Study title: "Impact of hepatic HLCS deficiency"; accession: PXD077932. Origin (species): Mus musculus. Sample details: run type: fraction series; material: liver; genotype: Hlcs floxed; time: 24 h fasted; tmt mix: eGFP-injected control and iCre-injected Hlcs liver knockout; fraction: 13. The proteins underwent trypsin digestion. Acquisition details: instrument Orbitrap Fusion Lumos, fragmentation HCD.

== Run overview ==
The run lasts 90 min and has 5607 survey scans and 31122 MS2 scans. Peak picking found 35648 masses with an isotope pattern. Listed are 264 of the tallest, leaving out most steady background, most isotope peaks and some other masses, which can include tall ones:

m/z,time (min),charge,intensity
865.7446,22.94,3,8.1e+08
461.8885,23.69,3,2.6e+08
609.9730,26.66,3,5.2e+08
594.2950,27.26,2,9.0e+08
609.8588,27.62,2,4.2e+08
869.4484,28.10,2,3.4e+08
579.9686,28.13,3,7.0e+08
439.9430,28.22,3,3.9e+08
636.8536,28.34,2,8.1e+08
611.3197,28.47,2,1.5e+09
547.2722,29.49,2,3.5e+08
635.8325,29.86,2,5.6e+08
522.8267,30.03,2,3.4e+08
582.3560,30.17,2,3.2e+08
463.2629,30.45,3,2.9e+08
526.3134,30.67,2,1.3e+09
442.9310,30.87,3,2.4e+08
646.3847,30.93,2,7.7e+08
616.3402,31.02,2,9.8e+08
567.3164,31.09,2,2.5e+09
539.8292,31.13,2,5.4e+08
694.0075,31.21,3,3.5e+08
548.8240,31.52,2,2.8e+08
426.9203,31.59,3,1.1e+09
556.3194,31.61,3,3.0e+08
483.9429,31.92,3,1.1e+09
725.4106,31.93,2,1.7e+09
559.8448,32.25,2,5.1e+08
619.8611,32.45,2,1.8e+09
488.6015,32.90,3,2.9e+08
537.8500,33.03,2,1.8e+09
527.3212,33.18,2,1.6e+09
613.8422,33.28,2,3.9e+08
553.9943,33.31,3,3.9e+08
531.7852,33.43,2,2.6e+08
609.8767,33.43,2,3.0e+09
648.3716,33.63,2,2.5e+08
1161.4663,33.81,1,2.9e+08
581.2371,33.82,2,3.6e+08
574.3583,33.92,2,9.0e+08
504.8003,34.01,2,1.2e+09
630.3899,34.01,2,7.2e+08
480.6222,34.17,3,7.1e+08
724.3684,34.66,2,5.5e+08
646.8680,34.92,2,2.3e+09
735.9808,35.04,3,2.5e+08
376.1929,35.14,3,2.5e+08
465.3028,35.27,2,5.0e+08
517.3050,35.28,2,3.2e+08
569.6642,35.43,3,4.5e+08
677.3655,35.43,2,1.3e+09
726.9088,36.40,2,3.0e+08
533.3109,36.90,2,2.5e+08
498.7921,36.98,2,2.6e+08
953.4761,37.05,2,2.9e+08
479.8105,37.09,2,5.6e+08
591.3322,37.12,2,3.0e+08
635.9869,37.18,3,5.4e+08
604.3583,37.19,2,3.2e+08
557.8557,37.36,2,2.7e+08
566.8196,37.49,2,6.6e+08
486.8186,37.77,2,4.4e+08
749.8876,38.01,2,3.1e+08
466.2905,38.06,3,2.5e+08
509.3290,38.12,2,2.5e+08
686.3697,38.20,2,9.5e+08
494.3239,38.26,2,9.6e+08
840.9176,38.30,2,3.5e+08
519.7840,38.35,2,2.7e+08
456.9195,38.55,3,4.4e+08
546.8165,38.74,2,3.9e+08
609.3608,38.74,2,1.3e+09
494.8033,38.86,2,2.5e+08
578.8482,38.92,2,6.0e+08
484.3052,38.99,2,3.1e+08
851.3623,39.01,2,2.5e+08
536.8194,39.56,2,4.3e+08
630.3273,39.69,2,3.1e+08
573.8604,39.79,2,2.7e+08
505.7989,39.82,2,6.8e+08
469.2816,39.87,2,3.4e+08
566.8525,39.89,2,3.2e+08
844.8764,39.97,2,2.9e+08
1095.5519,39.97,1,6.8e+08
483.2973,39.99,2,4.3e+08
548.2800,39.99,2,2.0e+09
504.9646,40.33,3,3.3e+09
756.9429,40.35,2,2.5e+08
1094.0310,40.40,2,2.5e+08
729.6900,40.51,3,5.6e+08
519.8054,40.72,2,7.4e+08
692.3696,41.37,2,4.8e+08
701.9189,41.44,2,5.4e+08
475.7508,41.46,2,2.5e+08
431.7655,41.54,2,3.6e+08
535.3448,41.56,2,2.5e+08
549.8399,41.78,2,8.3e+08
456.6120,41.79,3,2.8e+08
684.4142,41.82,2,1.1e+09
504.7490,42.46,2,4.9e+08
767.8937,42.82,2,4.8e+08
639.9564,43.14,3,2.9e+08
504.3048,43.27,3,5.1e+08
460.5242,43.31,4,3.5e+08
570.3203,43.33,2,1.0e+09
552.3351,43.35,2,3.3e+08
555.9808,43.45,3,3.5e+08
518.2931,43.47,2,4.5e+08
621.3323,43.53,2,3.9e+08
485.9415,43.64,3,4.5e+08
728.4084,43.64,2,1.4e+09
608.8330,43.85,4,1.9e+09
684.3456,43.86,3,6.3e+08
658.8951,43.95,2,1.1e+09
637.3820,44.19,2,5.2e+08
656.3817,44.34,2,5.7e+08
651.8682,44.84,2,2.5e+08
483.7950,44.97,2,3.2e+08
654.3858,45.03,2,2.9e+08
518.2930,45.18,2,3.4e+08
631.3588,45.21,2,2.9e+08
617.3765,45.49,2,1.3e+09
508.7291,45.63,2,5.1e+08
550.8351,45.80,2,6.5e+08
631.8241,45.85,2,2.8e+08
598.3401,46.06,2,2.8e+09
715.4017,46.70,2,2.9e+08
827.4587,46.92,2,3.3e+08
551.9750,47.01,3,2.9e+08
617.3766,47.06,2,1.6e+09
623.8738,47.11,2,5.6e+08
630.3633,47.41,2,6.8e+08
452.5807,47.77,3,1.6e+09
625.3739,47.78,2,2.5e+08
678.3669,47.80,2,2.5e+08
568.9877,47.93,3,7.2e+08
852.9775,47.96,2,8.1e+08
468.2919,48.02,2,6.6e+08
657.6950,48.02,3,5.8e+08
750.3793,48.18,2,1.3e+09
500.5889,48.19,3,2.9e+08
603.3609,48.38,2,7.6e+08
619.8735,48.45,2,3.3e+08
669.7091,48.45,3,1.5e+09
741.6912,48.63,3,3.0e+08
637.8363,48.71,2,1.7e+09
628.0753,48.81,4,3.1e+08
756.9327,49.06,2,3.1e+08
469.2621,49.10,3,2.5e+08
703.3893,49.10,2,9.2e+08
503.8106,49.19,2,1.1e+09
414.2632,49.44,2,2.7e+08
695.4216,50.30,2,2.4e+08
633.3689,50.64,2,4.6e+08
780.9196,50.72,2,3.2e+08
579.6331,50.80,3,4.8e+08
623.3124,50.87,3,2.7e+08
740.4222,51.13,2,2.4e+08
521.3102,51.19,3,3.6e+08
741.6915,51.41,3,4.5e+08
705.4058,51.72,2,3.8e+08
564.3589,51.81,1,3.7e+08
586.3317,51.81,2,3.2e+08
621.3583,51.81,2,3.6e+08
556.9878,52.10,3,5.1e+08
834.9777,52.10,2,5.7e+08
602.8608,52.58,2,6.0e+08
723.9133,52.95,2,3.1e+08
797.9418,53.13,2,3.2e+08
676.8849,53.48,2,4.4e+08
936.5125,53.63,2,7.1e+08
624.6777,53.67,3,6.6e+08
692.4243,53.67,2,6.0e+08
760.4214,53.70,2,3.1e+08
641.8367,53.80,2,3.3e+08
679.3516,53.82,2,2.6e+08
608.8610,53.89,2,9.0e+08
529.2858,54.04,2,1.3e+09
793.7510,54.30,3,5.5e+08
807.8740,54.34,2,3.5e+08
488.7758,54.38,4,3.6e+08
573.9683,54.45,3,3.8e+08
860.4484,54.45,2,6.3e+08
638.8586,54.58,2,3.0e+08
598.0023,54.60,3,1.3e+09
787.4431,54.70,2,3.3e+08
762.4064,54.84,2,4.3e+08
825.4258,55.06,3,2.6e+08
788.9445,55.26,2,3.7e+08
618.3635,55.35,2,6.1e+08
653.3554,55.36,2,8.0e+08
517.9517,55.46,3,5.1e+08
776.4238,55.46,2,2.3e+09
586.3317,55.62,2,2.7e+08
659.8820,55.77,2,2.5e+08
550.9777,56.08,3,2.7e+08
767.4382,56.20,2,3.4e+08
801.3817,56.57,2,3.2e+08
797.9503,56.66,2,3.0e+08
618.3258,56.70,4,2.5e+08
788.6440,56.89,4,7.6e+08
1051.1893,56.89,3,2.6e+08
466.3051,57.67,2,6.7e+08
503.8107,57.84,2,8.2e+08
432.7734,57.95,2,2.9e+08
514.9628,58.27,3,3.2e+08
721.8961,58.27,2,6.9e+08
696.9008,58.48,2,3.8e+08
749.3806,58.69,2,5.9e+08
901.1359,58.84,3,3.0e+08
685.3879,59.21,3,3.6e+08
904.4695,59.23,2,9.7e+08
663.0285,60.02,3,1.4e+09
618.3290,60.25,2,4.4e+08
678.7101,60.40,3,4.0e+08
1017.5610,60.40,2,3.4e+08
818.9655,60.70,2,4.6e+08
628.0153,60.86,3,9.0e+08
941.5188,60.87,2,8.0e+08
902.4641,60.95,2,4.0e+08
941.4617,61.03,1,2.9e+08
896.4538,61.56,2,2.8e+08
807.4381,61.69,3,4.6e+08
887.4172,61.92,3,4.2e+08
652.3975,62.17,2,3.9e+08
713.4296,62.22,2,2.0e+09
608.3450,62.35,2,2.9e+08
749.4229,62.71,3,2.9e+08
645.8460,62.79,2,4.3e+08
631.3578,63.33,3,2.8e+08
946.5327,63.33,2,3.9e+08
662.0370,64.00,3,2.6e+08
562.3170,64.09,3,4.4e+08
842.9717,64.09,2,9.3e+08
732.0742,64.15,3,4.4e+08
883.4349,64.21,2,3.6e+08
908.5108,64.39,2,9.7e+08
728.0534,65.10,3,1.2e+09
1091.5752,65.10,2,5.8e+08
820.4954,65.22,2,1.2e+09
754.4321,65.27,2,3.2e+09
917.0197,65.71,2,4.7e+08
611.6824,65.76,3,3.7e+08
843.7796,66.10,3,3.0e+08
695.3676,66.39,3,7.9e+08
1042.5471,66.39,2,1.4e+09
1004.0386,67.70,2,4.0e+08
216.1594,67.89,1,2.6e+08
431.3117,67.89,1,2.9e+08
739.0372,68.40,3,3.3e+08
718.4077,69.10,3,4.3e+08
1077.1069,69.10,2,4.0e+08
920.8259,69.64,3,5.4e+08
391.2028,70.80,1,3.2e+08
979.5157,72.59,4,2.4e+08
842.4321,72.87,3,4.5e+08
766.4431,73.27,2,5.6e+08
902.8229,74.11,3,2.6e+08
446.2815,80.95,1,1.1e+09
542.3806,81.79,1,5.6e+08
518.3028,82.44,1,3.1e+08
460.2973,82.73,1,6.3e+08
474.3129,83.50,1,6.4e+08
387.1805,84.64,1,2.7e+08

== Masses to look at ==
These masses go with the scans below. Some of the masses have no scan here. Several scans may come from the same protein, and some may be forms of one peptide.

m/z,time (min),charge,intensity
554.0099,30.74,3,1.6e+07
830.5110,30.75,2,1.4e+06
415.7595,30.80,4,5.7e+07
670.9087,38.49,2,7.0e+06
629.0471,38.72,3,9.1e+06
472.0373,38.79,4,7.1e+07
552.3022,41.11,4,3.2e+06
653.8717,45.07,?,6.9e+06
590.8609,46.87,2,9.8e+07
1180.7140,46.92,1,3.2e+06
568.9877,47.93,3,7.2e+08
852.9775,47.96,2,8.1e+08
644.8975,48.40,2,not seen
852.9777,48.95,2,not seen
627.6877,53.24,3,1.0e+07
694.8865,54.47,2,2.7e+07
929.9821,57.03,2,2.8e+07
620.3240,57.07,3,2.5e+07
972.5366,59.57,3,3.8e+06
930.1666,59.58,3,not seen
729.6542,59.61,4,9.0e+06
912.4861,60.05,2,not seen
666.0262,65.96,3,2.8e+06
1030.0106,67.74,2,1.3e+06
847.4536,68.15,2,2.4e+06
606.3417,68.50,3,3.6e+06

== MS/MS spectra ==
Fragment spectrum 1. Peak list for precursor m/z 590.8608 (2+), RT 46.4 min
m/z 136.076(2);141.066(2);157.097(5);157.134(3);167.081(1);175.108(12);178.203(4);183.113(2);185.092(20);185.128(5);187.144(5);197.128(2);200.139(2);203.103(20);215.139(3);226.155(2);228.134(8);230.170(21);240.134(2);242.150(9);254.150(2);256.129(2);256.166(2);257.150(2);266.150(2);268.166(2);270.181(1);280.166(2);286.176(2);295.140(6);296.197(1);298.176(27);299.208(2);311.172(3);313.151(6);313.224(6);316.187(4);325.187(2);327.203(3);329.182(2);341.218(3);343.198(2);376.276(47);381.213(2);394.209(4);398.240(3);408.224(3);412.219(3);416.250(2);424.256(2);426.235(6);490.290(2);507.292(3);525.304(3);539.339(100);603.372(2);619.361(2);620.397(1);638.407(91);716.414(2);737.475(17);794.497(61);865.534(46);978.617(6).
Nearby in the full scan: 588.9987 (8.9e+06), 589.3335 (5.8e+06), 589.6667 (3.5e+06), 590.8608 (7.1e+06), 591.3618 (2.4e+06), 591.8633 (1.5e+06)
Interpretation: TITLNVYK(+229.16)
How sure: probable
Source protein: Protein CLEC16A (Clec16a, Q80U30)
Peaks accounted for:
376.276 → y1
539.339 → y2
638.407 → y3
865.534 → y5
215.139 → b2
316.187 → b3
620.397 → y3-H2O
197.128 → b2-H2O
298.176 → b3-H2O
525.304 → b5-H2O
187.144 → a2
200.139 → int. LN-CO
228.134 → int. LN
311.172 → int. TLN-H2O
327.203 → int. LNV
329.182 → int. TLN
136.076 → immonium Y
230.170 → tag ion

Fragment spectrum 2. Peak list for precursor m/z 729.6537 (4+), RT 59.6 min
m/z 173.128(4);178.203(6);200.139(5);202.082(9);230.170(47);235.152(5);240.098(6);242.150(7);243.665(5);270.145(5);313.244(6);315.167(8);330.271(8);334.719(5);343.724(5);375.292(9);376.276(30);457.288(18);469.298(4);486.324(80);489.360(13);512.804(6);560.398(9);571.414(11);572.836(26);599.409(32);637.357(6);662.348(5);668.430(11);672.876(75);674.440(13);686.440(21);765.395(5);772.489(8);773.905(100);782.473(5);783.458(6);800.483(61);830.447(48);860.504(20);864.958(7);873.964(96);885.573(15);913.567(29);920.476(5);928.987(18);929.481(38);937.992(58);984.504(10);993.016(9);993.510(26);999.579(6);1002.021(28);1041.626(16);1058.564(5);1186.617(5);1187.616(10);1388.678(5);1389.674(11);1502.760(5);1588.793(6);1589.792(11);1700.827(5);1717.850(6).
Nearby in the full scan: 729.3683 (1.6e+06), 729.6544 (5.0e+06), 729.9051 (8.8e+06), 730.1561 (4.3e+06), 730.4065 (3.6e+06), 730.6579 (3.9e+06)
Interpretation: K(+229.16)QISNLQQSISDAEQRGENALK(+229.16)
How sure: confident
Source protein: Keratin, type II cytoskeletal 1 (KRT1, P04264, Homo sapiens) (or a close relative), a common contaminant
Peaks accounted for:
376.276 → y1
489.360 → y2
560.398 → y3
674.440 → y4
860.504 → y6
572.836 → y8(2+)
637.357 → y9(2+)
672.876 → y10(2+)
773.905 → y12(2+)
830.447 → y13(2+)
873.964 → y14(2+)
937.992 → y15(2+)
1002.021 → y16(2+)
1058.564 → y17(2+)
486.324 → b2
243.665 → b2(2+)
599.409 → b3
686.440 → b4
343.724 → b4(2+)
800.483 → b5
913.567 → b6
457.288 → b6(2+)
1041.626 → b7
999.579 → y7-NH3
765.395 → y12-NH3(2+)
864.958 → y14-H2O(2+)
928.987 → y15-H2O(2+)
929.481 → y15-NH3(2+)
993.016 → y16-H2O(2+)
993.510 → y16-NH3(2+)
469.298 → b2-NH3
235.152 → b2-NH3(2+)
668.430 → b4-H2O
334.719 → b4-H2O(2+)
782.473 → b5-H2O
783.458 → b5-NH3
512.804 → b7-NH3(2+)
330.271 → a1
571.414 → a3
772.489 → a5
885.573 → a6
202.082 → int. SN
242.150 → int. QI
315.167 → int. ISN
230.170 → tag ion

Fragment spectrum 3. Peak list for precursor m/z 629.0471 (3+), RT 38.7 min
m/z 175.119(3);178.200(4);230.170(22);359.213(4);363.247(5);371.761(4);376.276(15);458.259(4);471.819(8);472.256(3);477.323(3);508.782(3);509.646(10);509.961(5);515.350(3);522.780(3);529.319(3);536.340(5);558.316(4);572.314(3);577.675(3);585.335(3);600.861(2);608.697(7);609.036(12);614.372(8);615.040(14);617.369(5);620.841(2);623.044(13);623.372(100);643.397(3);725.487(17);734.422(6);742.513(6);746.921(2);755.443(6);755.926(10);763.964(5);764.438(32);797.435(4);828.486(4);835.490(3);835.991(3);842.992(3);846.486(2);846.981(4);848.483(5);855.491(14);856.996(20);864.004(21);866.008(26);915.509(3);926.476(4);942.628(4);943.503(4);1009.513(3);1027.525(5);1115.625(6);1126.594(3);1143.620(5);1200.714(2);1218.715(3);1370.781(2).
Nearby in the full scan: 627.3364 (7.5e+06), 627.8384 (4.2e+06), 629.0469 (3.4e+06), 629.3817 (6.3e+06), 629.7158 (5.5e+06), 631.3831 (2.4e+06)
Interpretation: (+229.16)-EGIREETVPLRK(+229.16)
How sure: confident
Source protein: Proteasome subunit beta type-1 (Psmb1, O09061)
Peaks accounted for:
376.276 → y1
742.513 → y4
371.761 → y4(2+)
942.628 → y6
471.819 → y6(2+)
536.340 → y7(2+)
1200.714 → y8
600.861 → y8(2+)
763.964 → y11(2+)
509.646 → y11(3+)
359.213 → b1
529.319 → b3
943.503 → b6
472.256 → b6(2+)
522.780 → b7(2+)
1143.620 → b8
572.314 → b8(2+)
620.841 → b9(2+)
515.350 → y2-NH3
725.487 → y4-NH3
363.247 → y4-NH3(2+)
797.435 → b5-NH3
926.476 → b6-NH3
1027.525 → b7-NH3
1126.594 → b8-NH3
746.921 → b11-NH3(2+)
915.509 → a6
1115.625 → a8
623.044 → precursor-H2O(3+)
623.372 → precursor-NH3(3+)
230.170 → tag ion

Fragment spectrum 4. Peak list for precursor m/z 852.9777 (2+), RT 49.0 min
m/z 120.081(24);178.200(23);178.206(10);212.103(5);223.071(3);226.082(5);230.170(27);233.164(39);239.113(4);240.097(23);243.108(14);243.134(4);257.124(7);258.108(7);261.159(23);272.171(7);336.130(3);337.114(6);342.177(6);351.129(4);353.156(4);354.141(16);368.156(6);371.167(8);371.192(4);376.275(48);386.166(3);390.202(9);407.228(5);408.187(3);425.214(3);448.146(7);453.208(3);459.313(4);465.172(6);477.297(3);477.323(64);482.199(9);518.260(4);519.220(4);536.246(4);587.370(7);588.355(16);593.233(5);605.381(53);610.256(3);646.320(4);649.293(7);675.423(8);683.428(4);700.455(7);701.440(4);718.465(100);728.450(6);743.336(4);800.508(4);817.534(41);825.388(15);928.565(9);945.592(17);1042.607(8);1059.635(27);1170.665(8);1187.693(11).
Interpretation: FLEQQNQVLQTK(+229.16)
How sure: confident
Source protein: Keratin, type II cytoskeletal 1 (KRT1, P04264, Homo sapiens) (or a close relative), a common contaminant
Peaks accounted for:
376.275 → y1
477.323 → y2
605.381 → y3
718.465 → y4
817.534 → y5
945.592 → y6
1059.635 → y7
1187.693 → y8
261.159 → b2
390.202 → b3
518.260 → b4
646.320 → b5
459.313 → y2-H2O
587.370 → y3-H2O
588.355 → y3-NH3
700.455 → y4-H2O
701.440 → y4-NH3
800.508 → y5-NH3
928.565 → y6-NH3
1042.607 → y7-NH3
1170.665 → y8-NH3
743.336 → b6-NH3
233.164 → a2
240.097 → int. EQ-H2O
243.108 → int. QN
243.134 → int. LE
257.124 → int. QQ
258.108 → int. EQ
342.177 → int. NQV
368.156 → int. EQQ-H2O
371.167 → int. QQN
371.192 → int. LEQ
386.166 → int. EQQ
120.081 → immonium F
230.170 → tag ion

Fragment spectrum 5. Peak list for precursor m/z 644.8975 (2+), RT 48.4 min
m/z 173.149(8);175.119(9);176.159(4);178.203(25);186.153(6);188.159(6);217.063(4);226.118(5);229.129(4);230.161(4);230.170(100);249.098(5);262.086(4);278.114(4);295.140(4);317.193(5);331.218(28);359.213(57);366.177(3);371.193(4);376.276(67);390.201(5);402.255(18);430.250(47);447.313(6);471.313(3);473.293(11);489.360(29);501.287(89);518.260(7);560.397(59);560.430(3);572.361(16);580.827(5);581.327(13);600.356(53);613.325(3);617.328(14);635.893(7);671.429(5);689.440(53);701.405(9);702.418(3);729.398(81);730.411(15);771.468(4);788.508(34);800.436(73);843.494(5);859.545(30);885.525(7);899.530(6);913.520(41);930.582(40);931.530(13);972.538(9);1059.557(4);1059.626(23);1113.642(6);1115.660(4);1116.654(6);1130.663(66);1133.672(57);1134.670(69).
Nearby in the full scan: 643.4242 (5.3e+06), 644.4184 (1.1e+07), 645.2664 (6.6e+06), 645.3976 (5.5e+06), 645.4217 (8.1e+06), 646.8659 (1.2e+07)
Interpretation: (+229.16)-EAAVEALK(+229.16)
How sure: confident
Source protein: NAD(P)H dehydrogenase [quinone] 1 (Nqo1, Q64669)
Peaks accounted for:
376.276 → y1
489.360 → y2
560.397 → y3
689.440 → y4
788.508 → y5
859.545 → y6
930.582 → y7
359.213 → b1
430.250 → b2
501.287 → b3
600.356 → b4
729.398 → b5
800.436 → b6
913.520 → b7
671.429 → y4-H2O
331.218 → a1
402.255 → a2
473.293 → a3
572.361 → a4
701.405 → a5
885.525 → a7
635.893 → precursor-H2O(2+)
371.193 → int. AAVE
230.170 → tag ion

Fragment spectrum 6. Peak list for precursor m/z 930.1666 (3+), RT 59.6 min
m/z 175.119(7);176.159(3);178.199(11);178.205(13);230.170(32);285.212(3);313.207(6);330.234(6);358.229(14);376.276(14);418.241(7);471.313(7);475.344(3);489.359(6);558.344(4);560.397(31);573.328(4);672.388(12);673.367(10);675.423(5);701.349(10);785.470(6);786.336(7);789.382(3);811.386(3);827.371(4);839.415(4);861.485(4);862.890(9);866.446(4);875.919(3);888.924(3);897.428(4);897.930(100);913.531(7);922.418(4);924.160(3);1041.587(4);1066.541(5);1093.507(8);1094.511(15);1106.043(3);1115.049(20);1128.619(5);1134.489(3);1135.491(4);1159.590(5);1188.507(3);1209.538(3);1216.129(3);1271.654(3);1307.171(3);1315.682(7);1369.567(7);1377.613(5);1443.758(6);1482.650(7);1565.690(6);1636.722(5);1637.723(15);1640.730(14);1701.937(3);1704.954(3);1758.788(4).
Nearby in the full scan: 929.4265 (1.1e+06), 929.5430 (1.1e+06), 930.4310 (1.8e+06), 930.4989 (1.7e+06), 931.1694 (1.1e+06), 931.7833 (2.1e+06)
Against scan 2, this peptide measures about 127.11 Da lighter. Shared peaks include that scan's y1, y2 and y3.
Interpretation: (+229.16)-QISNLQQSISDAEQRGEN(+0.98)ALK(+229.16)
How sure: confident
Source protein: Keratin, type II cytoskeletal 1 (KRT1, P04264, Homo sapiens) (or a close relative), a common contaminant
Peaks accounted for:
376.276 → y1
489.359 → y2
560.397 → y3
675.423 → y4
861.485 → y6
573.328 → y8(2+)
673.367 → y10(2+)
1159.590 → y19(2+)
1216.129 → y20(2+)
358.229 → b1
471.313 → b2
558.344 → b3
672.388 → b4
785.470 → b5
913.531 → b6
1041.587 → b7
1128.619 → b8
1443.758 → b11
1115.049 → b18(2+)
1106.043 → b18-H2O(2+)
330.234 → a1
924.160 → precursor-H2O(3+)
230.170 → tag ion

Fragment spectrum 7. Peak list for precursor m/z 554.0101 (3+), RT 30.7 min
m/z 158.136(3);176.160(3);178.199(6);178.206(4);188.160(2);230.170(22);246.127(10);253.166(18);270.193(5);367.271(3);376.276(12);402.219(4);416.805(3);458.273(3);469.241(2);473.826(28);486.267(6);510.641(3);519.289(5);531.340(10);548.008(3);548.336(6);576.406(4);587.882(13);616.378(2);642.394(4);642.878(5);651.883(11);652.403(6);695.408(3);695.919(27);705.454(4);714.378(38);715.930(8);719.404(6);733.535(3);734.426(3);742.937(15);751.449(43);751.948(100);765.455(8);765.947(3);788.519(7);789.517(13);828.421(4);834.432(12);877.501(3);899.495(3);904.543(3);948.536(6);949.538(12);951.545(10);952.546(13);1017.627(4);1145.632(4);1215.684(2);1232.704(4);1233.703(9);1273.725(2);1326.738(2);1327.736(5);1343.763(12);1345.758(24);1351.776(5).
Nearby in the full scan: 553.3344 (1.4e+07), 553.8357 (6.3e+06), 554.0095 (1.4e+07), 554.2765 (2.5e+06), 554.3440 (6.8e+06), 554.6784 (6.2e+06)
Interpretation: LRSEIDNVK(+229.16)K(+229.16)
How sure: confident
Source protein: Keratin, type II cytoskeletal 1 (KRT1, P04264, Homo sapiens) (or a close relative), a common contaminant
Peaks accounted for:
376.276 → y1
733.535 → y2
367.271 → y2(2+)
416.805 → y3(2+)
473.826 → y4(2+)
531.340 → y5(2+)
587.882 → y6(2+)
652.403 → y7(2+)
695.919 → y8(2+)
270.193 → b2
486.267 → b4
714.378 → b6
828.421 → b7
642.878 → b9(2+)
765.455 → y9-NH3(2+)
253.166 → b2-NH3
469.241 → b4-NH3
458.273 → a4
548.008 → precursor-H2O(3+)
548.336 → precursor-NH3(3+)
230.170 → tag ion

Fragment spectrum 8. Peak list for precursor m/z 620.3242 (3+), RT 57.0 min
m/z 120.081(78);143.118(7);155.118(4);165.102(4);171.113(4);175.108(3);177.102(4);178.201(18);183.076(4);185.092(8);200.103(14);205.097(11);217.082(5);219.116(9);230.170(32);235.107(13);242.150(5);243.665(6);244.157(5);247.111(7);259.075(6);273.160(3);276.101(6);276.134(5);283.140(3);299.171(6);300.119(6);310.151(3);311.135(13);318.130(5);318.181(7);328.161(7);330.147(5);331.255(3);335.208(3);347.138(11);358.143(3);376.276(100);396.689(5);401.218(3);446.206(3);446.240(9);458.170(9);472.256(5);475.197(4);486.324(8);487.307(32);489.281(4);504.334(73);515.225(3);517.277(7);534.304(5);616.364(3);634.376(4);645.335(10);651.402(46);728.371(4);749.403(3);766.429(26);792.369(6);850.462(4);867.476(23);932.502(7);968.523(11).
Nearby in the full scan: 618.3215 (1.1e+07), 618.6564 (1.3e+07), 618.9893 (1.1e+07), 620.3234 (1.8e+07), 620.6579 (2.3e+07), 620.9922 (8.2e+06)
Interpretation: FGIQAQM(+15.99)VTTDFQK(+229.16)
How sure: confident
Source protein: Proteasome subunit beta type-3 (Psmb3, Q9R1P1)
Peaks accounted for:
376.276 → y1
504.334 → y2
651.402 → y3
766.429 → y4
867.476 → y5
968.523 → y6
534.304 → y7(2+)
205.097 → b2
318.181 → b3
446.240 → b4
517.277 → b5
645.335 → b6
792.369 → b7
486.324 → y2-H2O
487.307 → y2-NH3
244.157 → y2-NH3(2+)
634.376 → y3-NH3
749.403 → y4-NH3
728.371 → b7-CH4SO
177.102 → a2
489.281 → a5
143.118 → int. GI-CO
171.113 → int. GI
200.103 → int. QA
217.082 → int. TD
219.116 → int. M(+15.99)V-CO
242.150 → int. IQ
247.111 → int. M(+15.99)V
276.101 → int. QM(+15.99)
276.134 → int. FQ
299.171 → int. GIQ
300.119 → int. TTD-H2O
318.130 → int. TTD
328.161 → int. QAQ
347.138 → int. AQM(+15.99)
446.206 → int. AQM(+15.99)V
475.197 → int. QAQM(+15.99)
120.081 → immonium F
230.170 → tag ion

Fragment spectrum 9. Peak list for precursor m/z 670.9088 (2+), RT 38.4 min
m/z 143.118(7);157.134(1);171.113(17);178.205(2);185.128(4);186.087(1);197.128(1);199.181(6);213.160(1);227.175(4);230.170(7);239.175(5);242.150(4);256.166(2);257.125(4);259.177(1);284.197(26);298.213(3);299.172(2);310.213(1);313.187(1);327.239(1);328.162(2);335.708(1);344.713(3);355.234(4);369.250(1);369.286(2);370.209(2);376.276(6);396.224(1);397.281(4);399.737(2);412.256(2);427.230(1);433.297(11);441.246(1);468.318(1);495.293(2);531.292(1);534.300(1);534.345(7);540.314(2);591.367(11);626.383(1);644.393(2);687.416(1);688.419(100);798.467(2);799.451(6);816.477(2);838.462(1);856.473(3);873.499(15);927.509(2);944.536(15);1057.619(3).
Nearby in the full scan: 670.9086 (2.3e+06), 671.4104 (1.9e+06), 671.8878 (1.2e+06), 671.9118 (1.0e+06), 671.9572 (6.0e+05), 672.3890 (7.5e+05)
Interpretation: AVLIAGQPGTGK(+229.16)
How sure: confident
Source protein: RuvB-like 2 (Ruvbl2, Q9WTM5)
Peaks accounted for:
376.276 → y1
433.297 → y2
534.345 → y3
591.367 → y4
688.419 → y5
816.477 → y6
873.499 → y7
944.536 → y8
1057.619 → y9
171.113 → b2
284.197 → b3
397.281 → b4
468.318 → b5
798.467 → y6-H2O
799.451 → y6-NH3
399.737 → y6-H2O(2+)
856.473 → y7-NH3
927.509 → y8-NH3
626.383 → y11-H2O(2+)
143.118 → a2
369.286 → a4
157.134 → int. IA-CO
185.128 → int. IA
186.087 → int. GQ
199.181 → int. LI-CO
213.160 → int. VL
227.175 → int. LI
242.150 → int. IAG
257.125 → int. AGQ
298.213 → int. LIA
355.234 → int. LIAG
370.209 → int. IAGQ
230.170 → tag ion

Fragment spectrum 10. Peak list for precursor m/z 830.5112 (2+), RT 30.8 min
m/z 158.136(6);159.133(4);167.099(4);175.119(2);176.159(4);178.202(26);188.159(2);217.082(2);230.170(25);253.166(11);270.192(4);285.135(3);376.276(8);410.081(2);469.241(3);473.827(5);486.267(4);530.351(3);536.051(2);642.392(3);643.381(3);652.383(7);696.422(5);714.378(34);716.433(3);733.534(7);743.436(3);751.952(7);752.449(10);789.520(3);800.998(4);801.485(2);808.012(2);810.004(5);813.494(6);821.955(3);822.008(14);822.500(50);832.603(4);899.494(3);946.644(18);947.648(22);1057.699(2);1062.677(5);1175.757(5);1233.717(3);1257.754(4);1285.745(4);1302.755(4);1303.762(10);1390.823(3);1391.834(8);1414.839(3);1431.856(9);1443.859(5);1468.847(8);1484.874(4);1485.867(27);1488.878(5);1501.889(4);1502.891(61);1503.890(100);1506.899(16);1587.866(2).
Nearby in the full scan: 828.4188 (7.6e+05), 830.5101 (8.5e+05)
The same neutral mass as scan 7, at another charge and at about the same time. Recurring here: scan 7's b2, b4, b6, y1 and y2.
Interpretation: LRSEIDNVK(+229.16)K(+229.16)
How sure: confident
Source protein: Keratin, type II cytoskeletal 1 (KRT1, P04264, Homo sapiens) (or a close relative), a common contaminant
Peaks accounted for:
376.276 → y1
733.534 → y2
832.603 → y3
946.644 → y4
1390.823 → y8
270.192 → b2
486.267 → b4
714.378 → b6
253.166 → b2-NH3
469.241 → b4-NH3
230.170 → tag ion
947.648 → y4 M+1

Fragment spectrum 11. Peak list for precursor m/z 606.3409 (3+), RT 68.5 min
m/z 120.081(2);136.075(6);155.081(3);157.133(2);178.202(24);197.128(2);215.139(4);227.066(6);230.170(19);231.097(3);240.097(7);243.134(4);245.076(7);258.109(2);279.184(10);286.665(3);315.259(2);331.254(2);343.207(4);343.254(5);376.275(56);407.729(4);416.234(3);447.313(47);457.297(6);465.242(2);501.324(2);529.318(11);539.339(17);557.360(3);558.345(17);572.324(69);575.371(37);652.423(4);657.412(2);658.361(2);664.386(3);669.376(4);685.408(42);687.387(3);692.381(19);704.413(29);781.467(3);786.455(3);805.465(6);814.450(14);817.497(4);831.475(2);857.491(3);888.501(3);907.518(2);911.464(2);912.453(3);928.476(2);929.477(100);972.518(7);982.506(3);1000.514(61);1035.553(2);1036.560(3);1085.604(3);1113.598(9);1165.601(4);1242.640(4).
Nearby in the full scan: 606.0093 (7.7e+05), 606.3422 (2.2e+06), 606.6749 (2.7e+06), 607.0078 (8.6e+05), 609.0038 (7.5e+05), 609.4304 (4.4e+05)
Interpretation: (+229.16)-LNDLEDALQ(+0.98)QAK(+229.16)
How sure: confident
Source protein: Keratin, type II cytoskeletal 1 (KRT1, P04264, Homo sapiens) (or a close relative), a common contaminant
Peaks accounted for:
376.275 → y1
447.313 → y2
575.371 → y3
704.413 → y4
817.497 → y5
343.254 → b1
457.297 → b2
572.324 → b3
685.408 → b4
814.450 → b5
929.477 → b6
1000.514 → b7
1113.598 → b8
1242.640 → b9
557.360 → y3-H2O
558.345 → y3-NH3
687.387 → y4-NH3
911.464 → b6-H2O
912.453 → b6-NH3
982.506 → b7-H2O
315.259 → a1
657.412 → a4
786.455 → a5
972.518 → a7
1085.604 → a8
215.139 → int. LE-CO
227.066 → int. ED-H2O
243.134 → int. LE
245.076 → int. ED
258.109 → int. Q(+0.98)Q
230.170 → tag ion

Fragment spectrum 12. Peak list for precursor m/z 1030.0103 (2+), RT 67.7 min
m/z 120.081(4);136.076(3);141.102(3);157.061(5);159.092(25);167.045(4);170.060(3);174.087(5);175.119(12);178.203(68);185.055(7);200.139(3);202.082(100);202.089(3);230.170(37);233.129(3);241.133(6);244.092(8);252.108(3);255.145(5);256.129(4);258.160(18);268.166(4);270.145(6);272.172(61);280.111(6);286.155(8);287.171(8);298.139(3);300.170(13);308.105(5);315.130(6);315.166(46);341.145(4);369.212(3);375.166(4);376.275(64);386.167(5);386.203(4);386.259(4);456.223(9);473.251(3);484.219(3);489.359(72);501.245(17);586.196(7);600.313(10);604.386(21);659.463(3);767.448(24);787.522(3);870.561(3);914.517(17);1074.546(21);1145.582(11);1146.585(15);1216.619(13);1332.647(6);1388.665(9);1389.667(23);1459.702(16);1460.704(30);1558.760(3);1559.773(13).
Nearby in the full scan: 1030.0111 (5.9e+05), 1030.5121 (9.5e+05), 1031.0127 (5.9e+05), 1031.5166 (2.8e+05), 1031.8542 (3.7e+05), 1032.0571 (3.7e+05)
Interpretation: SNIWVAGDAAC(+57.02)FYDIK(+229.16)
How sure: confident
Source protein: Apoptosis-inducing factor 1, mitochondrial (Aifm1, Q9Z0X1)
Peaks accounted for:
376.275 → y1
489.359 → y2
604.386 → y3
767.448 → y4
914.517 → y5
1074.546 → y6
1145.582 → y7
1216.619 → y8
1388.665 → y10
1459.702 → y11
1558.760 → y12
202.082 → b2
315.166 → b3
501.245 → b4
600.313 → b5
185.055 → b2-NH3
298.139 → b3-NH3
484.219 → b4-NH3
174.087 → a2
287.171 → a3
473.251 → a4
244.092 → int. AGD
258.160 → int. WV-CO
280.111 → int. C(+57.02)F-CO
286.155 → int. WV
300.170 → int. IW
308.105 → int. C(+57.02)F
315.130 → int. AGDA
586.196 → int. C(+57.02)FYD
120.081 → immonium F
136.076 → immonium Y
159.092 → immonium W
230.170 → tag ion
1146.585 → y7 M+1

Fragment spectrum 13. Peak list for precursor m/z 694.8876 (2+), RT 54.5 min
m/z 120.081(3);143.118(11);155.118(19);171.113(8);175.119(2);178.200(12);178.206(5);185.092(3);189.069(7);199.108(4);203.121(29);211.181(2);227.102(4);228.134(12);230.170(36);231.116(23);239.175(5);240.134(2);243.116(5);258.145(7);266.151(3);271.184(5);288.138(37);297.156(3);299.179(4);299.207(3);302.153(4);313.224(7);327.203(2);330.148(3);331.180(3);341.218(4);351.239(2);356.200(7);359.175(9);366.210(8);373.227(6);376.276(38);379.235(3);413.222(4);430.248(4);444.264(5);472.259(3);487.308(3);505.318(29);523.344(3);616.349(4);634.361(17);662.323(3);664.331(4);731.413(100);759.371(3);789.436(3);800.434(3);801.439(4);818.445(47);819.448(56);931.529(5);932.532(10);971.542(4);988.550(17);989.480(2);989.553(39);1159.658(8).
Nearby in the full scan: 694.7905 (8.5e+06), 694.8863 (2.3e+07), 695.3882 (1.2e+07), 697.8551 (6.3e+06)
Interpretation: VMGLGLSPEEK(+229.16)
How sure: confident
Source protein: Apoptosis-inducing factor 1, mitochondrial (Aifm1, Q9Z0X1)
Peaks accounted for:
376.276 → y1
505.318 → y2
634.361 → y3
731.413 → y4
818.445 → y5
931.529 → y6
988.550 → y7
231.116 → b2
288.138 → b3
487.308 → y2-H2O
616.349 → y3-H2O
800.434 → y5-H2O
203.121 → a2
143.118 → int. GL-CO
171.113 → int. GL
185.092 → int. SP
189.069 → int. MG
199.108 → int. PE-CO
227.102 → int. PE
228.134 → int. GLG
240.134 → int. GLS-H2O
258.145 → int. GLS
302.153 → int. MGL
341.218 → int. GLGL
359.175 → int. MGLG
230.170 → tag ion

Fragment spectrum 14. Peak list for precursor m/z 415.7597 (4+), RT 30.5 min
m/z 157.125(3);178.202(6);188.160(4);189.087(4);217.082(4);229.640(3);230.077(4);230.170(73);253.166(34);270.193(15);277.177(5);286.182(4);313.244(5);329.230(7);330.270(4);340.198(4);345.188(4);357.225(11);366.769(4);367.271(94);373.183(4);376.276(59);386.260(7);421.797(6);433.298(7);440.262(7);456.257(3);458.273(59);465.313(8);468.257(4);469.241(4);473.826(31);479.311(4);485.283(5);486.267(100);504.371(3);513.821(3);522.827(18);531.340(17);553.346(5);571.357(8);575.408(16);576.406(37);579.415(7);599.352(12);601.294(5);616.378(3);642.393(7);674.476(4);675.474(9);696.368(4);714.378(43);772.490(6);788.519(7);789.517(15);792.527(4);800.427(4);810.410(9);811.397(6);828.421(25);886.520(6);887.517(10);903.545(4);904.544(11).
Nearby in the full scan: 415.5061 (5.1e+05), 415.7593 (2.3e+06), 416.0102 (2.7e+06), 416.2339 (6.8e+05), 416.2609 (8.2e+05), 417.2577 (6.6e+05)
The same neutral mass as scan 7, in a different charge state and at about the same time. Recurring here: that scan's b2, b4, b6, b7, y1, y2(2+), y4(2+) and y5(2+).
Interpretation: LRSEIDNVK(+229.16)K(+229.16)
How sure: confident
Source protein: Keratin, type II cytoskeletal 1 (KRT1, P04264, Homo sapiens) (or a close relative), a common contaminant
Peaks accounted for:
376.276 → y1
367.271 → y2(2+)
473.826 → y4(2+)
531.340 → y5(2+)
270.193 → b2
357.225 → b3
486.267 → b4
599.352 → b5
714.378 → b6
828.421 → b7
465.313 → y4-NH3(2+)
522.827 → y5-NH3(2+)
253.166 → b2-NH3
340.198 → b3-NH3
468.257 → b4-H2O
469.241 → b4-NH3
696.368 → b6-H2O
810.410 → b7-H2O
811.397 → b7-NH3
329.230 → a3
458.273 → a4
571.357 → a5
800.427 → a7
189.087 → int. SE-CO
217.082 → int. SE
230.077 → int. DN
373.183 → int. RSE
230.170 → tag ion

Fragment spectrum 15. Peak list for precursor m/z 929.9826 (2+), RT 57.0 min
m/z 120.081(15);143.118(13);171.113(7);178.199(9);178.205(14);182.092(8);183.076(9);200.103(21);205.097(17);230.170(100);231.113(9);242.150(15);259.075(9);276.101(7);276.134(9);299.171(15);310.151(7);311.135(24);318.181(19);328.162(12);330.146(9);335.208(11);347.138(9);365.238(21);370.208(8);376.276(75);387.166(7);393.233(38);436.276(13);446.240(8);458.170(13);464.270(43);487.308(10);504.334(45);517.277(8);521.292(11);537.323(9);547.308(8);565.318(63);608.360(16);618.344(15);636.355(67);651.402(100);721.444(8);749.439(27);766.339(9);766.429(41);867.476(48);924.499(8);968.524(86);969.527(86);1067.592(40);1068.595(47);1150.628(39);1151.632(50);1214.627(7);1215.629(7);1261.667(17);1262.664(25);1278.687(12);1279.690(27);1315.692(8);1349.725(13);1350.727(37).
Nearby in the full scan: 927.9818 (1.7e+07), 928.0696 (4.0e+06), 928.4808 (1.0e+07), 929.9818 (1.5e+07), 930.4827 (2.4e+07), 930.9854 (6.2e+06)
Same neutral mass as scan 8, in a different charge state and at about the same time. Shared peaks include that scan's b4, b5, y1, y2, y3, y4, y5 and y6.
Interpretation: FGIQAQM(+15.99)VTTDFQK(+229.16)
How sure: confident
Source protein: Proteasome subunit beta type-3 (Psmb3, Q9R1P1)
Peaks accounted for:
376.276 → y1
504.334 → y2
651.402 → y3
766.429 → y4
867.476 → y5
968.524 → y6
1067.592 → y7
1214.627 → y8
205.097 → b2
318.181 → b3
446.240 → b4
517.277 → b5
487.308 → y2-NH3
1150.628 → y8-CH4SO
1278.687 → y9-CH4SO
1349.725 → y10-CH4SO
299.171 → int. GIQ
328.162 → int. QAQ
347.138 → int. AQM(+15.99)
370.208 → int. GIQA
120.081 → immonium F
230.170 → tag ion
969.527 → y6 M+1
1068.595 → y7 M+1
1151.632 → y8-CH4SO M+1
1215.629 → y8 M+1

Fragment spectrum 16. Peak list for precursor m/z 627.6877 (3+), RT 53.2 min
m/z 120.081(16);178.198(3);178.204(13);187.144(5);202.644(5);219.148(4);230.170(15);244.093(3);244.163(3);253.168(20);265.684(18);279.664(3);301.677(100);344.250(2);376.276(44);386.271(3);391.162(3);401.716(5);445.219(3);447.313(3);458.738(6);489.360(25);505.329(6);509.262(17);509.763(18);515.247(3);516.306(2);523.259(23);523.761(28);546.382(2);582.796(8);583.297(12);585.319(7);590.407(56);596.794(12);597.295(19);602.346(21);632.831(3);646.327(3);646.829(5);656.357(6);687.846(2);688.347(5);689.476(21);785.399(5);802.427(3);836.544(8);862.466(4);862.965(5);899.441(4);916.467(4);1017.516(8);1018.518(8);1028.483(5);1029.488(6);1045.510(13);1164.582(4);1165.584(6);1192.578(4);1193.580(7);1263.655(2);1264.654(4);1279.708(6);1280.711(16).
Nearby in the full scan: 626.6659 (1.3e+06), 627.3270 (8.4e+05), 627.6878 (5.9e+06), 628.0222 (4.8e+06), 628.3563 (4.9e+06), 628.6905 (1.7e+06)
Interpretation: (+229.16)-RTN(+0.98)AENEFVTIK(+229.16)
How sure: confident
Source protein: Keratin, type II cytoskeletal 1 (KRT1, P04264, Homo sapiens) (or a close relative), a common contaminant
Peaks accounted for:
376.276 → y1
489.360 → y2
590.407 → y3
689.476 → y4
836.544 → y5
1279.708 → y9
386.271 → b1
244.163 → b2(2+)
602.346 → b3
301.677 → b3(2+)
802.427 → b5
401.716 → b5(2+)
916.467 → b6
458.738 → b6(2+)
1045.510 → b7
523.259 → b7(2+)
1192.578 → b8
596.794 → b8(2+)
646.327 → b9(2+)
585.319 → b3-NH3
656.357 → b4-NH3
785.399 → b5-NH3
899.441 → b6-NH3
1028.483 → b7-NH3
687.846 → b10-H2O(2+)
1017.516 → a7
1164.582 → a8
244.093 → int. EN
391.162 → int. NEF
120.081 → immonium F
230.170 → tag ion
523.761 → b7(2+) M+1
1018.518 → a7 M+1

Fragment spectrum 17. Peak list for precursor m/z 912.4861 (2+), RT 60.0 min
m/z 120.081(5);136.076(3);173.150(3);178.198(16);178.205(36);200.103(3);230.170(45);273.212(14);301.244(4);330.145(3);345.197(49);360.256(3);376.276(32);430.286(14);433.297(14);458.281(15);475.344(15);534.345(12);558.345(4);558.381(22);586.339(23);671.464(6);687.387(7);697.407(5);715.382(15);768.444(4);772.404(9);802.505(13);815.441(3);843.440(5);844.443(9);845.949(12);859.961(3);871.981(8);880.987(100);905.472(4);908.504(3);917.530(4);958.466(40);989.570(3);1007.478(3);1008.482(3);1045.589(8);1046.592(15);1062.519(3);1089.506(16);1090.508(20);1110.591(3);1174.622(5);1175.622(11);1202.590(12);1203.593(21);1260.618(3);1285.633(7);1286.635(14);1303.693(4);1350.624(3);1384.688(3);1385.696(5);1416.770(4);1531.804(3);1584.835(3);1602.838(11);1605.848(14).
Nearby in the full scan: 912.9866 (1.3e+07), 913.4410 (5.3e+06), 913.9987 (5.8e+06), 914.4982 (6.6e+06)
Interpretation: (+229.16)-DIQEGADMLM(+15.99)VK(+229.16)
How sure: confident
Source protein: Delta-aminolevulinic acid dehydratase (Alad, P10518)
Peaks accounted for:
376.276 → y1
475.344 → y2
345.197 → b1
458.281 → b2
586.339 → b3
715.382 → b4
772.404 → b5
843.440 → b6
958.466 → b7
1089.506 → b8
1202.590 → b9
558.381 → y3-CH4SO
671.464 → y4-CH4SO
802.505 → y5-CH4SO
917.530 → y6-CH4SO
1045.589 → y8-CH4SO
1285.633 → b10-CH4SO
1384.688 → b11-CH4SO
430.286 → a2
558.345 → a3
687.387 → a4
815.441 → a6
230.170 → tag ion
1090.508 → b8 M+1

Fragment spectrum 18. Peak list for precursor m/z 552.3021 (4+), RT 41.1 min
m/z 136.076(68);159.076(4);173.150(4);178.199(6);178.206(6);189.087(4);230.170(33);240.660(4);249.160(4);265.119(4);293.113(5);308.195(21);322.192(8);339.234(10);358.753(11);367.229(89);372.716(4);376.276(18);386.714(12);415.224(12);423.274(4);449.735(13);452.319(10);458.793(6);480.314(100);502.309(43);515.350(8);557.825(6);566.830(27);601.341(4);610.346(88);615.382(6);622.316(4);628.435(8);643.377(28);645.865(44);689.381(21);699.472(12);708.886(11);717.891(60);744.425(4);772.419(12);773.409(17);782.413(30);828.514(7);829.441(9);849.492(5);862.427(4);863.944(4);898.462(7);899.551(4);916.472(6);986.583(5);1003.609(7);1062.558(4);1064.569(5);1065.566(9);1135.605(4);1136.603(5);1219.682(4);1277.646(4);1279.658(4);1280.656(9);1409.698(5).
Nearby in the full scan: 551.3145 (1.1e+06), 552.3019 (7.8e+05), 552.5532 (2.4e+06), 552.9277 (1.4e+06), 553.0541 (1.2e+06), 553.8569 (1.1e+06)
Interpretation: (+229.16)-HLYEGSASESAEALRK(+229.16)
How sure: confident
Source protein: Apolipoprotein L 9b (Apol9b, Q8C7I4)
Peaks accounted for:
376.276 → y1
358.753 → y4(2+)
423.274 → y5(2+)
458.793 → y6(2+)
1003.609 → y7
502.309 → y7(2+)
566.830 → y8(2+)
1219.682 → y9
610.346 → y9(2+)
645.865 → y10(2+)
689.381 → y11(2+)
717.891 → y12(2+)
782.413 → y13(2+)
863.944 → y14(2+)
367.229 → b1
480.314 → b2
240.660 → b2(2+)
643.377 → b3
322.192 → b3(2+)
772.419 → b4
386.714 → b4(2+)
829.441 → b5
415.224 → b5(2+)
916.472 → b6
515.350 → y2-NH3
628.435 → y3-NH3
699.472 → y4-NH3
828.514 → y5-NH3
899.551 → y6-NH3
986.583 → y7-NH3
557.825 → y8-H2O(2+)
601.341 → y9-H2O(2+)
708.886 → y12-H2O(2+)
773.409 → y13-H2O(2+)
898.462 → b6-H2O
449.735 → b6-H2O(2+)
339.234 → a1
452.319 → a2
615.382 → a3
744.425 → a4
159.076 → int. SA
265.119 → int. YE-CO
293.113 → int. YE
136.076 → immonium Y
230.170 → tag ion

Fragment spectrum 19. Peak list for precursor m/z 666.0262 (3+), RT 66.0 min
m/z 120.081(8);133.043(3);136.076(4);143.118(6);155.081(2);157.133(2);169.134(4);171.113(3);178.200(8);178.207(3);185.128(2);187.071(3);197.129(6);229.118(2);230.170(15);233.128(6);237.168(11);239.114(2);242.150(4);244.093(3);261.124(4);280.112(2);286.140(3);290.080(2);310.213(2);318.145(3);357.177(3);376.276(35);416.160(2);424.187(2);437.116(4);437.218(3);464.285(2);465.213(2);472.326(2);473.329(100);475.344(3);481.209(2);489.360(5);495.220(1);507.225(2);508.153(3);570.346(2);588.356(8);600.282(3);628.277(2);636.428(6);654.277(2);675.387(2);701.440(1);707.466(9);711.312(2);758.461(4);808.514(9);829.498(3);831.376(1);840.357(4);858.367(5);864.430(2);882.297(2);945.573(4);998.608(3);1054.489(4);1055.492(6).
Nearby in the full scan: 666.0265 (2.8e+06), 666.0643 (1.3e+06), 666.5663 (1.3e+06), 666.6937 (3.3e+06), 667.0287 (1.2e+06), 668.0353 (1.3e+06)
Interpretation: FGPYYTEPVIAGLDPK(+229.16)
How sure: confident
Source protein: Proteasome subunit beta type-3 (Psmb3, Q9R1P1)
Peaks accounted for:
376.276 → y1
473.329 → y2
237.168 → y2(2+)
588.356 → y3
701.440 → y4
758.461 → y5
829.498 → y6
465.213 → b4
628.277 → b5
858.367 → b7
1054.489 → b9
570.346 → y3-H2O
711.312 → b6-H2O
840.357 → b7-H2O
437.218 → a4
600.282 → a5
143.118 → int. GL-CO
155.081 → int. GP
157.133 → int. IA-CO
169.134 → int. PV-CO
171.113 → int. GL
185.128 → int. IA
197.129 → int. PV
229.118 → int. LD
233.128 → int. PY-CO
242.150 → int. IAG
261.124 → int. PY
286.140 → int. GLD
310.213 → int. PVI
318.145 → int. GPY
357.177 → int. AGLD
424.187 → int. PYY
481.209 → int. GPYY
654.277 → int. PYYTE
120.081 → immonium F
136.076 → immonium Y
230.170 → tag ion

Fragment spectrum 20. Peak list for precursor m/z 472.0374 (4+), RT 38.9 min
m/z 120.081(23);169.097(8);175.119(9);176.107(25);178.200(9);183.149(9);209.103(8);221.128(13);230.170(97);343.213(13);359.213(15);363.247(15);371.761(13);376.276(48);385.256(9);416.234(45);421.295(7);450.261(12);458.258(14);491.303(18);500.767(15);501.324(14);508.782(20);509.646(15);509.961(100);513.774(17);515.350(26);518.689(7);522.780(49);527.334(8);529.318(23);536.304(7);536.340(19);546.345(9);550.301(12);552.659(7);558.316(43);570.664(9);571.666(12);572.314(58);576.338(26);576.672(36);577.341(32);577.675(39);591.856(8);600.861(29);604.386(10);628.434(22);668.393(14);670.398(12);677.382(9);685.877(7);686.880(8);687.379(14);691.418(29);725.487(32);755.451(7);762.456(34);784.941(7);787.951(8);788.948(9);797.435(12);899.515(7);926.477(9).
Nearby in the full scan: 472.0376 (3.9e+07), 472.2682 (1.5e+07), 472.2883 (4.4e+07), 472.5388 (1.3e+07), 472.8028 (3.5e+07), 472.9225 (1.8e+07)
Same neutral mass as scan 3, at another charge and at about the same time. The peaks in common include scan 3's b3, b7(2+), b8(2+), y1, y4(2+), y7(2+), y8(2+) and y11(3+).
Interpretation: (+229.16)-EGIREETVPLRK(+229.16)
How sure: confident
Source protein: Proteasome subunit beta type-1 (Psmb1, O09061)
Peaks accounted for:
376.276 → y1
371.761 → y4(2+)
421.295 → y5(2+)
536.340 → y7(2+)
600.861 → y8(2+)
509.646 → y11(3+)
359.213 → b1
416.234 → b2
529.318 → b3
343.213 → b4(2+)
522.780 → b7(2+)
572.314 → b8(2+)
677.382 → b10(2+)
515.350 → y2-NH3
628.434 → y3-NH3
725.487 → y4-NH3
363.247 → y4-NH3(2+)
527.334 → y7-H2O(2+)
591.856 → y8-H2O(2+)
670.398 → y9-NH3(2+)
755.451 → y11-NH3(2+)
668.393 → b4-NH3
797.435 → b5-NH3
926.477 → b6-NH3
513.774 → b7-H2O(2+)
501.324 → a3
230.170 → tag ion

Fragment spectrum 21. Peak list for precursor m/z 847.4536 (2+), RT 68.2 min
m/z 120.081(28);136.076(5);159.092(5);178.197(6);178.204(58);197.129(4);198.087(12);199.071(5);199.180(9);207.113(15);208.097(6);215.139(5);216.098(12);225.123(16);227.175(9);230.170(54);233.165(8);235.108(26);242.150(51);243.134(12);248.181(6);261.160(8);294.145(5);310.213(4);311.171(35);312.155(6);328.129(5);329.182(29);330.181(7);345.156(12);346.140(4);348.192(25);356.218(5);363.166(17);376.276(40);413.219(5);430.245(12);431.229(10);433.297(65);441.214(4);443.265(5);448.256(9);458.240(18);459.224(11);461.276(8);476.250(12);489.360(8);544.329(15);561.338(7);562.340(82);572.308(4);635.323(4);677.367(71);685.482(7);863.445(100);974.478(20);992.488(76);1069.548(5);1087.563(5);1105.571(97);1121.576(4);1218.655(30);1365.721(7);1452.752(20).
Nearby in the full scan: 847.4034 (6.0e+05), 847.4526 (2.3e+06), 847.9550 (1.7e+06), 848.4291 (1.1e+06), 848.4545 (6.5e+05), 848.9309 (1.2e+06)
Interpretation: IQSFILEWDEGK(+229.16)
How sure: confident
Source protein: Fibronectin type-III domain-containing protein 3A (Fndc3a, Q8BX90)
Peaks accounted for:
376.276 → y1
433.297 → y2
562.340 → y3
677.367 → y4
863.445 → y5
992.488 → y6
1105.571 → y7
1218.655 → y8
1365.721 → y9
1452.752 → y10
242.150 → b2
329.182 → b3
476.250 → b4
544.329 → y3-H2O
974.478 → y6-H2O
1087.563 → y7-H2O
225.123 → b2-NH3
311.171 → b3-H2O
312.155 → b3-NH3
458.240 → b4-H2O
459.224 → b4-NH3
572.308 → b5-NH3
448.256 → a4
198.087 → int. QS-H2O
199.180 → int. IL-CO
207.113 → int. SF-CO
215.139 → int. LE-CO
216.098 → int. QS
227.175 → int. IL
233.165 → int. FI-CO
235.108 → int. SF
243.134 → int. LE
261.160 → int. FI
330.181 → int. SFI-H2O
345.156 → int. QSF-H2O
348.192 → int. SFI
356.218 → int. ILE
363.166 → int. QSF
461.276 → int. SFIL
120.081 → immonium F
159.092 → immonium W
230.170 → tag ion

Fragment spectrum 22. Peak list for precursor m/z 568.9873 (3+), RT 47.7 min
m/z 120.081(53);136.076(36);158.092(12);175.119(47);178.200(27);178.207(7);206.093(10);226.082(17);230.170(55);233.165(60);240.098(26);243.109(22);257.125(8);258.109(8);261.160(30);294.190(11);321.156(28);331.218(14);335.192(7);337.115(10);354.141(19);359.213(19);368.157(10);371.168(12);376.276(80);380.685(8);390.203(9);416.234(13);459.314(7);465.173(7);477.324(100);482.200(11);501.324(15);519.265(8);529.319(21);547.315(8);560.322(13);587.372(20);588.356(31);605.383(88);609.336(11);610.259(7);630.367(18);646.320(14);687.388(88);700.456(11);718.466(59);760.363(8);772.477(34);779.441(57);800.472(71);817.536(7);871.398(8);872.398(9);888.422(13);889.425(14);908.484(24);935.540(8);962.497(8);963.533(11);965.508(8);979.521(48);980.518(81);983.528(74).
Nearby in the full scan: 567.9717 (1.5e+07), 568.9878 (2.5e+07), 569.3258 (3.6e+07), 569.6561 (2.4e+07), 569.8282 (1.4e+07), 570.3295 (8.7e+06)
The same neutral mass as scan 4, in a different charge state. Shared peaks include scan 4's b2, b3, b5, y1, y2, y3, y4 and y5.
Interpretation: FLEQQNQVLQTK(+229.16)
How sure: confident
Source protein: Keratin, type II cytoskeletal 1 (KRT1, P04264, Homo sapiens) (or a close relative), a common contaminant
Peaks accounted for:
376.276 → y1
477.324 → y2
605.383 → y3
718.466 → y4
817.536 → y5
779.441 → y11(2+)
261.160 → b2
390.203 → b3
646.320 → b5
760.363 → b6
888.422 → b7
459.314 → y2-H2O
587.372 → y3-H2O
588.356 → y3-NH3
294.190 → y3-H2O(2+)
700.456 → y4-H2O
871.398 → b7-NH3
233.165 → a2
371.168 → int. QQN
120.081 → immonium F
230.170 → tag ion
889.425 → b7 M+1

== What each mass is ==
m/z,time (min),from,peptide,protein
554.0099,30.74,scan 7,LRSEIDNVK(+229.16)K(+229.16),"KRT1 of Homo sapiens (or a close relative), a contaminant"
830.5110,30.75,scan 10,LRSEIDNVK(+229.16)K(+229.16),"KRT1 of Homo sapiens (or a close relative), a contaminant"
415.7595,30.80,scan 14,LRSEIDNVK(+229.16)K(+229.16),"KRT1 of Homo sapiens (or a close relative), a contaminant"
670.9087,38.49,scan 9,AVLIAGQPGTGK(+229.16),Ruvbl2
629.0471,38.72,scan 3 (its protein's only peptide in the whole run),(+229.16)-EGIREETVPLRK(+229.16),Psmb1 (rests on one peptide)
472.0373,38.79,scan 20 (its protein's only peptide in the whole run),(+229.16)-EGIREETVPLRK(+229.16),Psmb1 (rests on one peptide)
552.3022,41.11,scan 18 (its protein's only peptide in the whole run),(+229.16)-HLYEGSASESAEALRK(+229.16),Apol9b (rests on one peptide)
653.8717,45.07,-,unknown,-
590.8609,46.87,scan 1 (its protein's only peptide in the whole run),TITLNVYK(+229.16),Clec16a (rests on one peptide)
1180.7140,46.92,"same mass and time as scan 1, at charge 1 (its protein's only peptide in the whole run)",TITLNVYK(+229.16),Clec16a (rests on one peptide)
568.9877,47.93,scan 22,FLEQQNQVLQTK(+229.16),"KRT1 of Homo sapiens (or a close relative), a contaminant"
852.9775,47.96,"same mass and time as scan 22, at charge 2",FLEQQNQVLQTK(+229.16),"KRT1 of Homo sapiens (or a close relative), a contaminant"
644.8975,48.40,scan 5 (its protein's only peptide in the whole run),(+229.16)-EAAVEALK(+229.16),Nqo1 (rests on one peptide)
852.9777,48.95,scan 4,FLEQQNQVLQTK(+229.16),"KRT1 of Homo sapiens (or a close relative), a contaminant"
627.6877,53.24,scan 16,(+229.16)-RTN(+0.98)AENEFVTIK(+229.16),"KRT1 of Homo sapiens (or a close relative), a contaminant"
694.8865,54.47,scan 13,VMGLGLSPEEK(+229.16),Aifm1
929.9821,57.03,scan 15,FGIQAQM(+15.99)VTTDFQK(+229.16),Psmb3
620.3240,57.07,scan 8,FGIQAQM(+15.99)VTTDFQK(+229.16),Psmb3
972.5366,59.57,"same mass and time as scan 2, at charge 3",K(+229.16)QISNLQQSISDAEQRGENALK(+229.16),"KRT1 of Homo sapiens (or a close relative), a contaminant"
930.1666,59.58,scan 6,(+229.16)-QISNLQQSISDAEQRGEN(+0.98)ALK(+229.16),"KRT1 of Homo sapiens (or a close relative), a contaminant"
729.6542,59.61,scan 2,K(+229.16)QISNLQQSISDAEQRGENALK(+229.16),"KRT1 of Homo sapiens (or a close relative), a contaminant"
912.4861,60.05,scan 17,(+229.16)-DIQEGADMLM(+15.99)VK(+229.16),Alad
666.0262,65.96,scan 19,FGPYYTEPVIAGLDPK(+229.16),Psmb3
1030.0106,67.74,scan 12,SNIWVAGDAAC(+57.02)FYDIK(+229.16),Aifm1
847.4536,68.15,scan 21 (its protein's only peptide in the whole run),IQSFILEWDEGK(+229.16),Fndc3a (rests on one peptide)
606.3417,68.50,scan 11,(+229.16)-LNDLEDALQ(+0.98)QAK(+229.16),"KRT1 of Homo sapiens (or a close relative), a contaminant"

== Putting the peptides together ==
- Scans 2, 4, 6, 7, 10, 11, 14, 16 and 22: 6 peptides of Keratin, type II cytoskeletal 1 (KRT1, P04264, Homo sapiens), a common contaminant. These scans cover residues 200-211, 277-288, 408-438 and 444-455 of its 644 residues. 1 of the peptides could also come from a close relative.
- Scans 8, 15 and 19: 2 peptides of Proteasome subunit beta type-3 (Psmb3, Q9R1P1). These scans cover residues 28-41 and 100-115 of its 205 residues.
- Scans 12 and 13: 2 peptides of Apoptosis-inducing factor 1, mitochondrial (Aifm1, Q9Z0X1). These scans cover residues 98-108 and 430-445 of its 612 residues.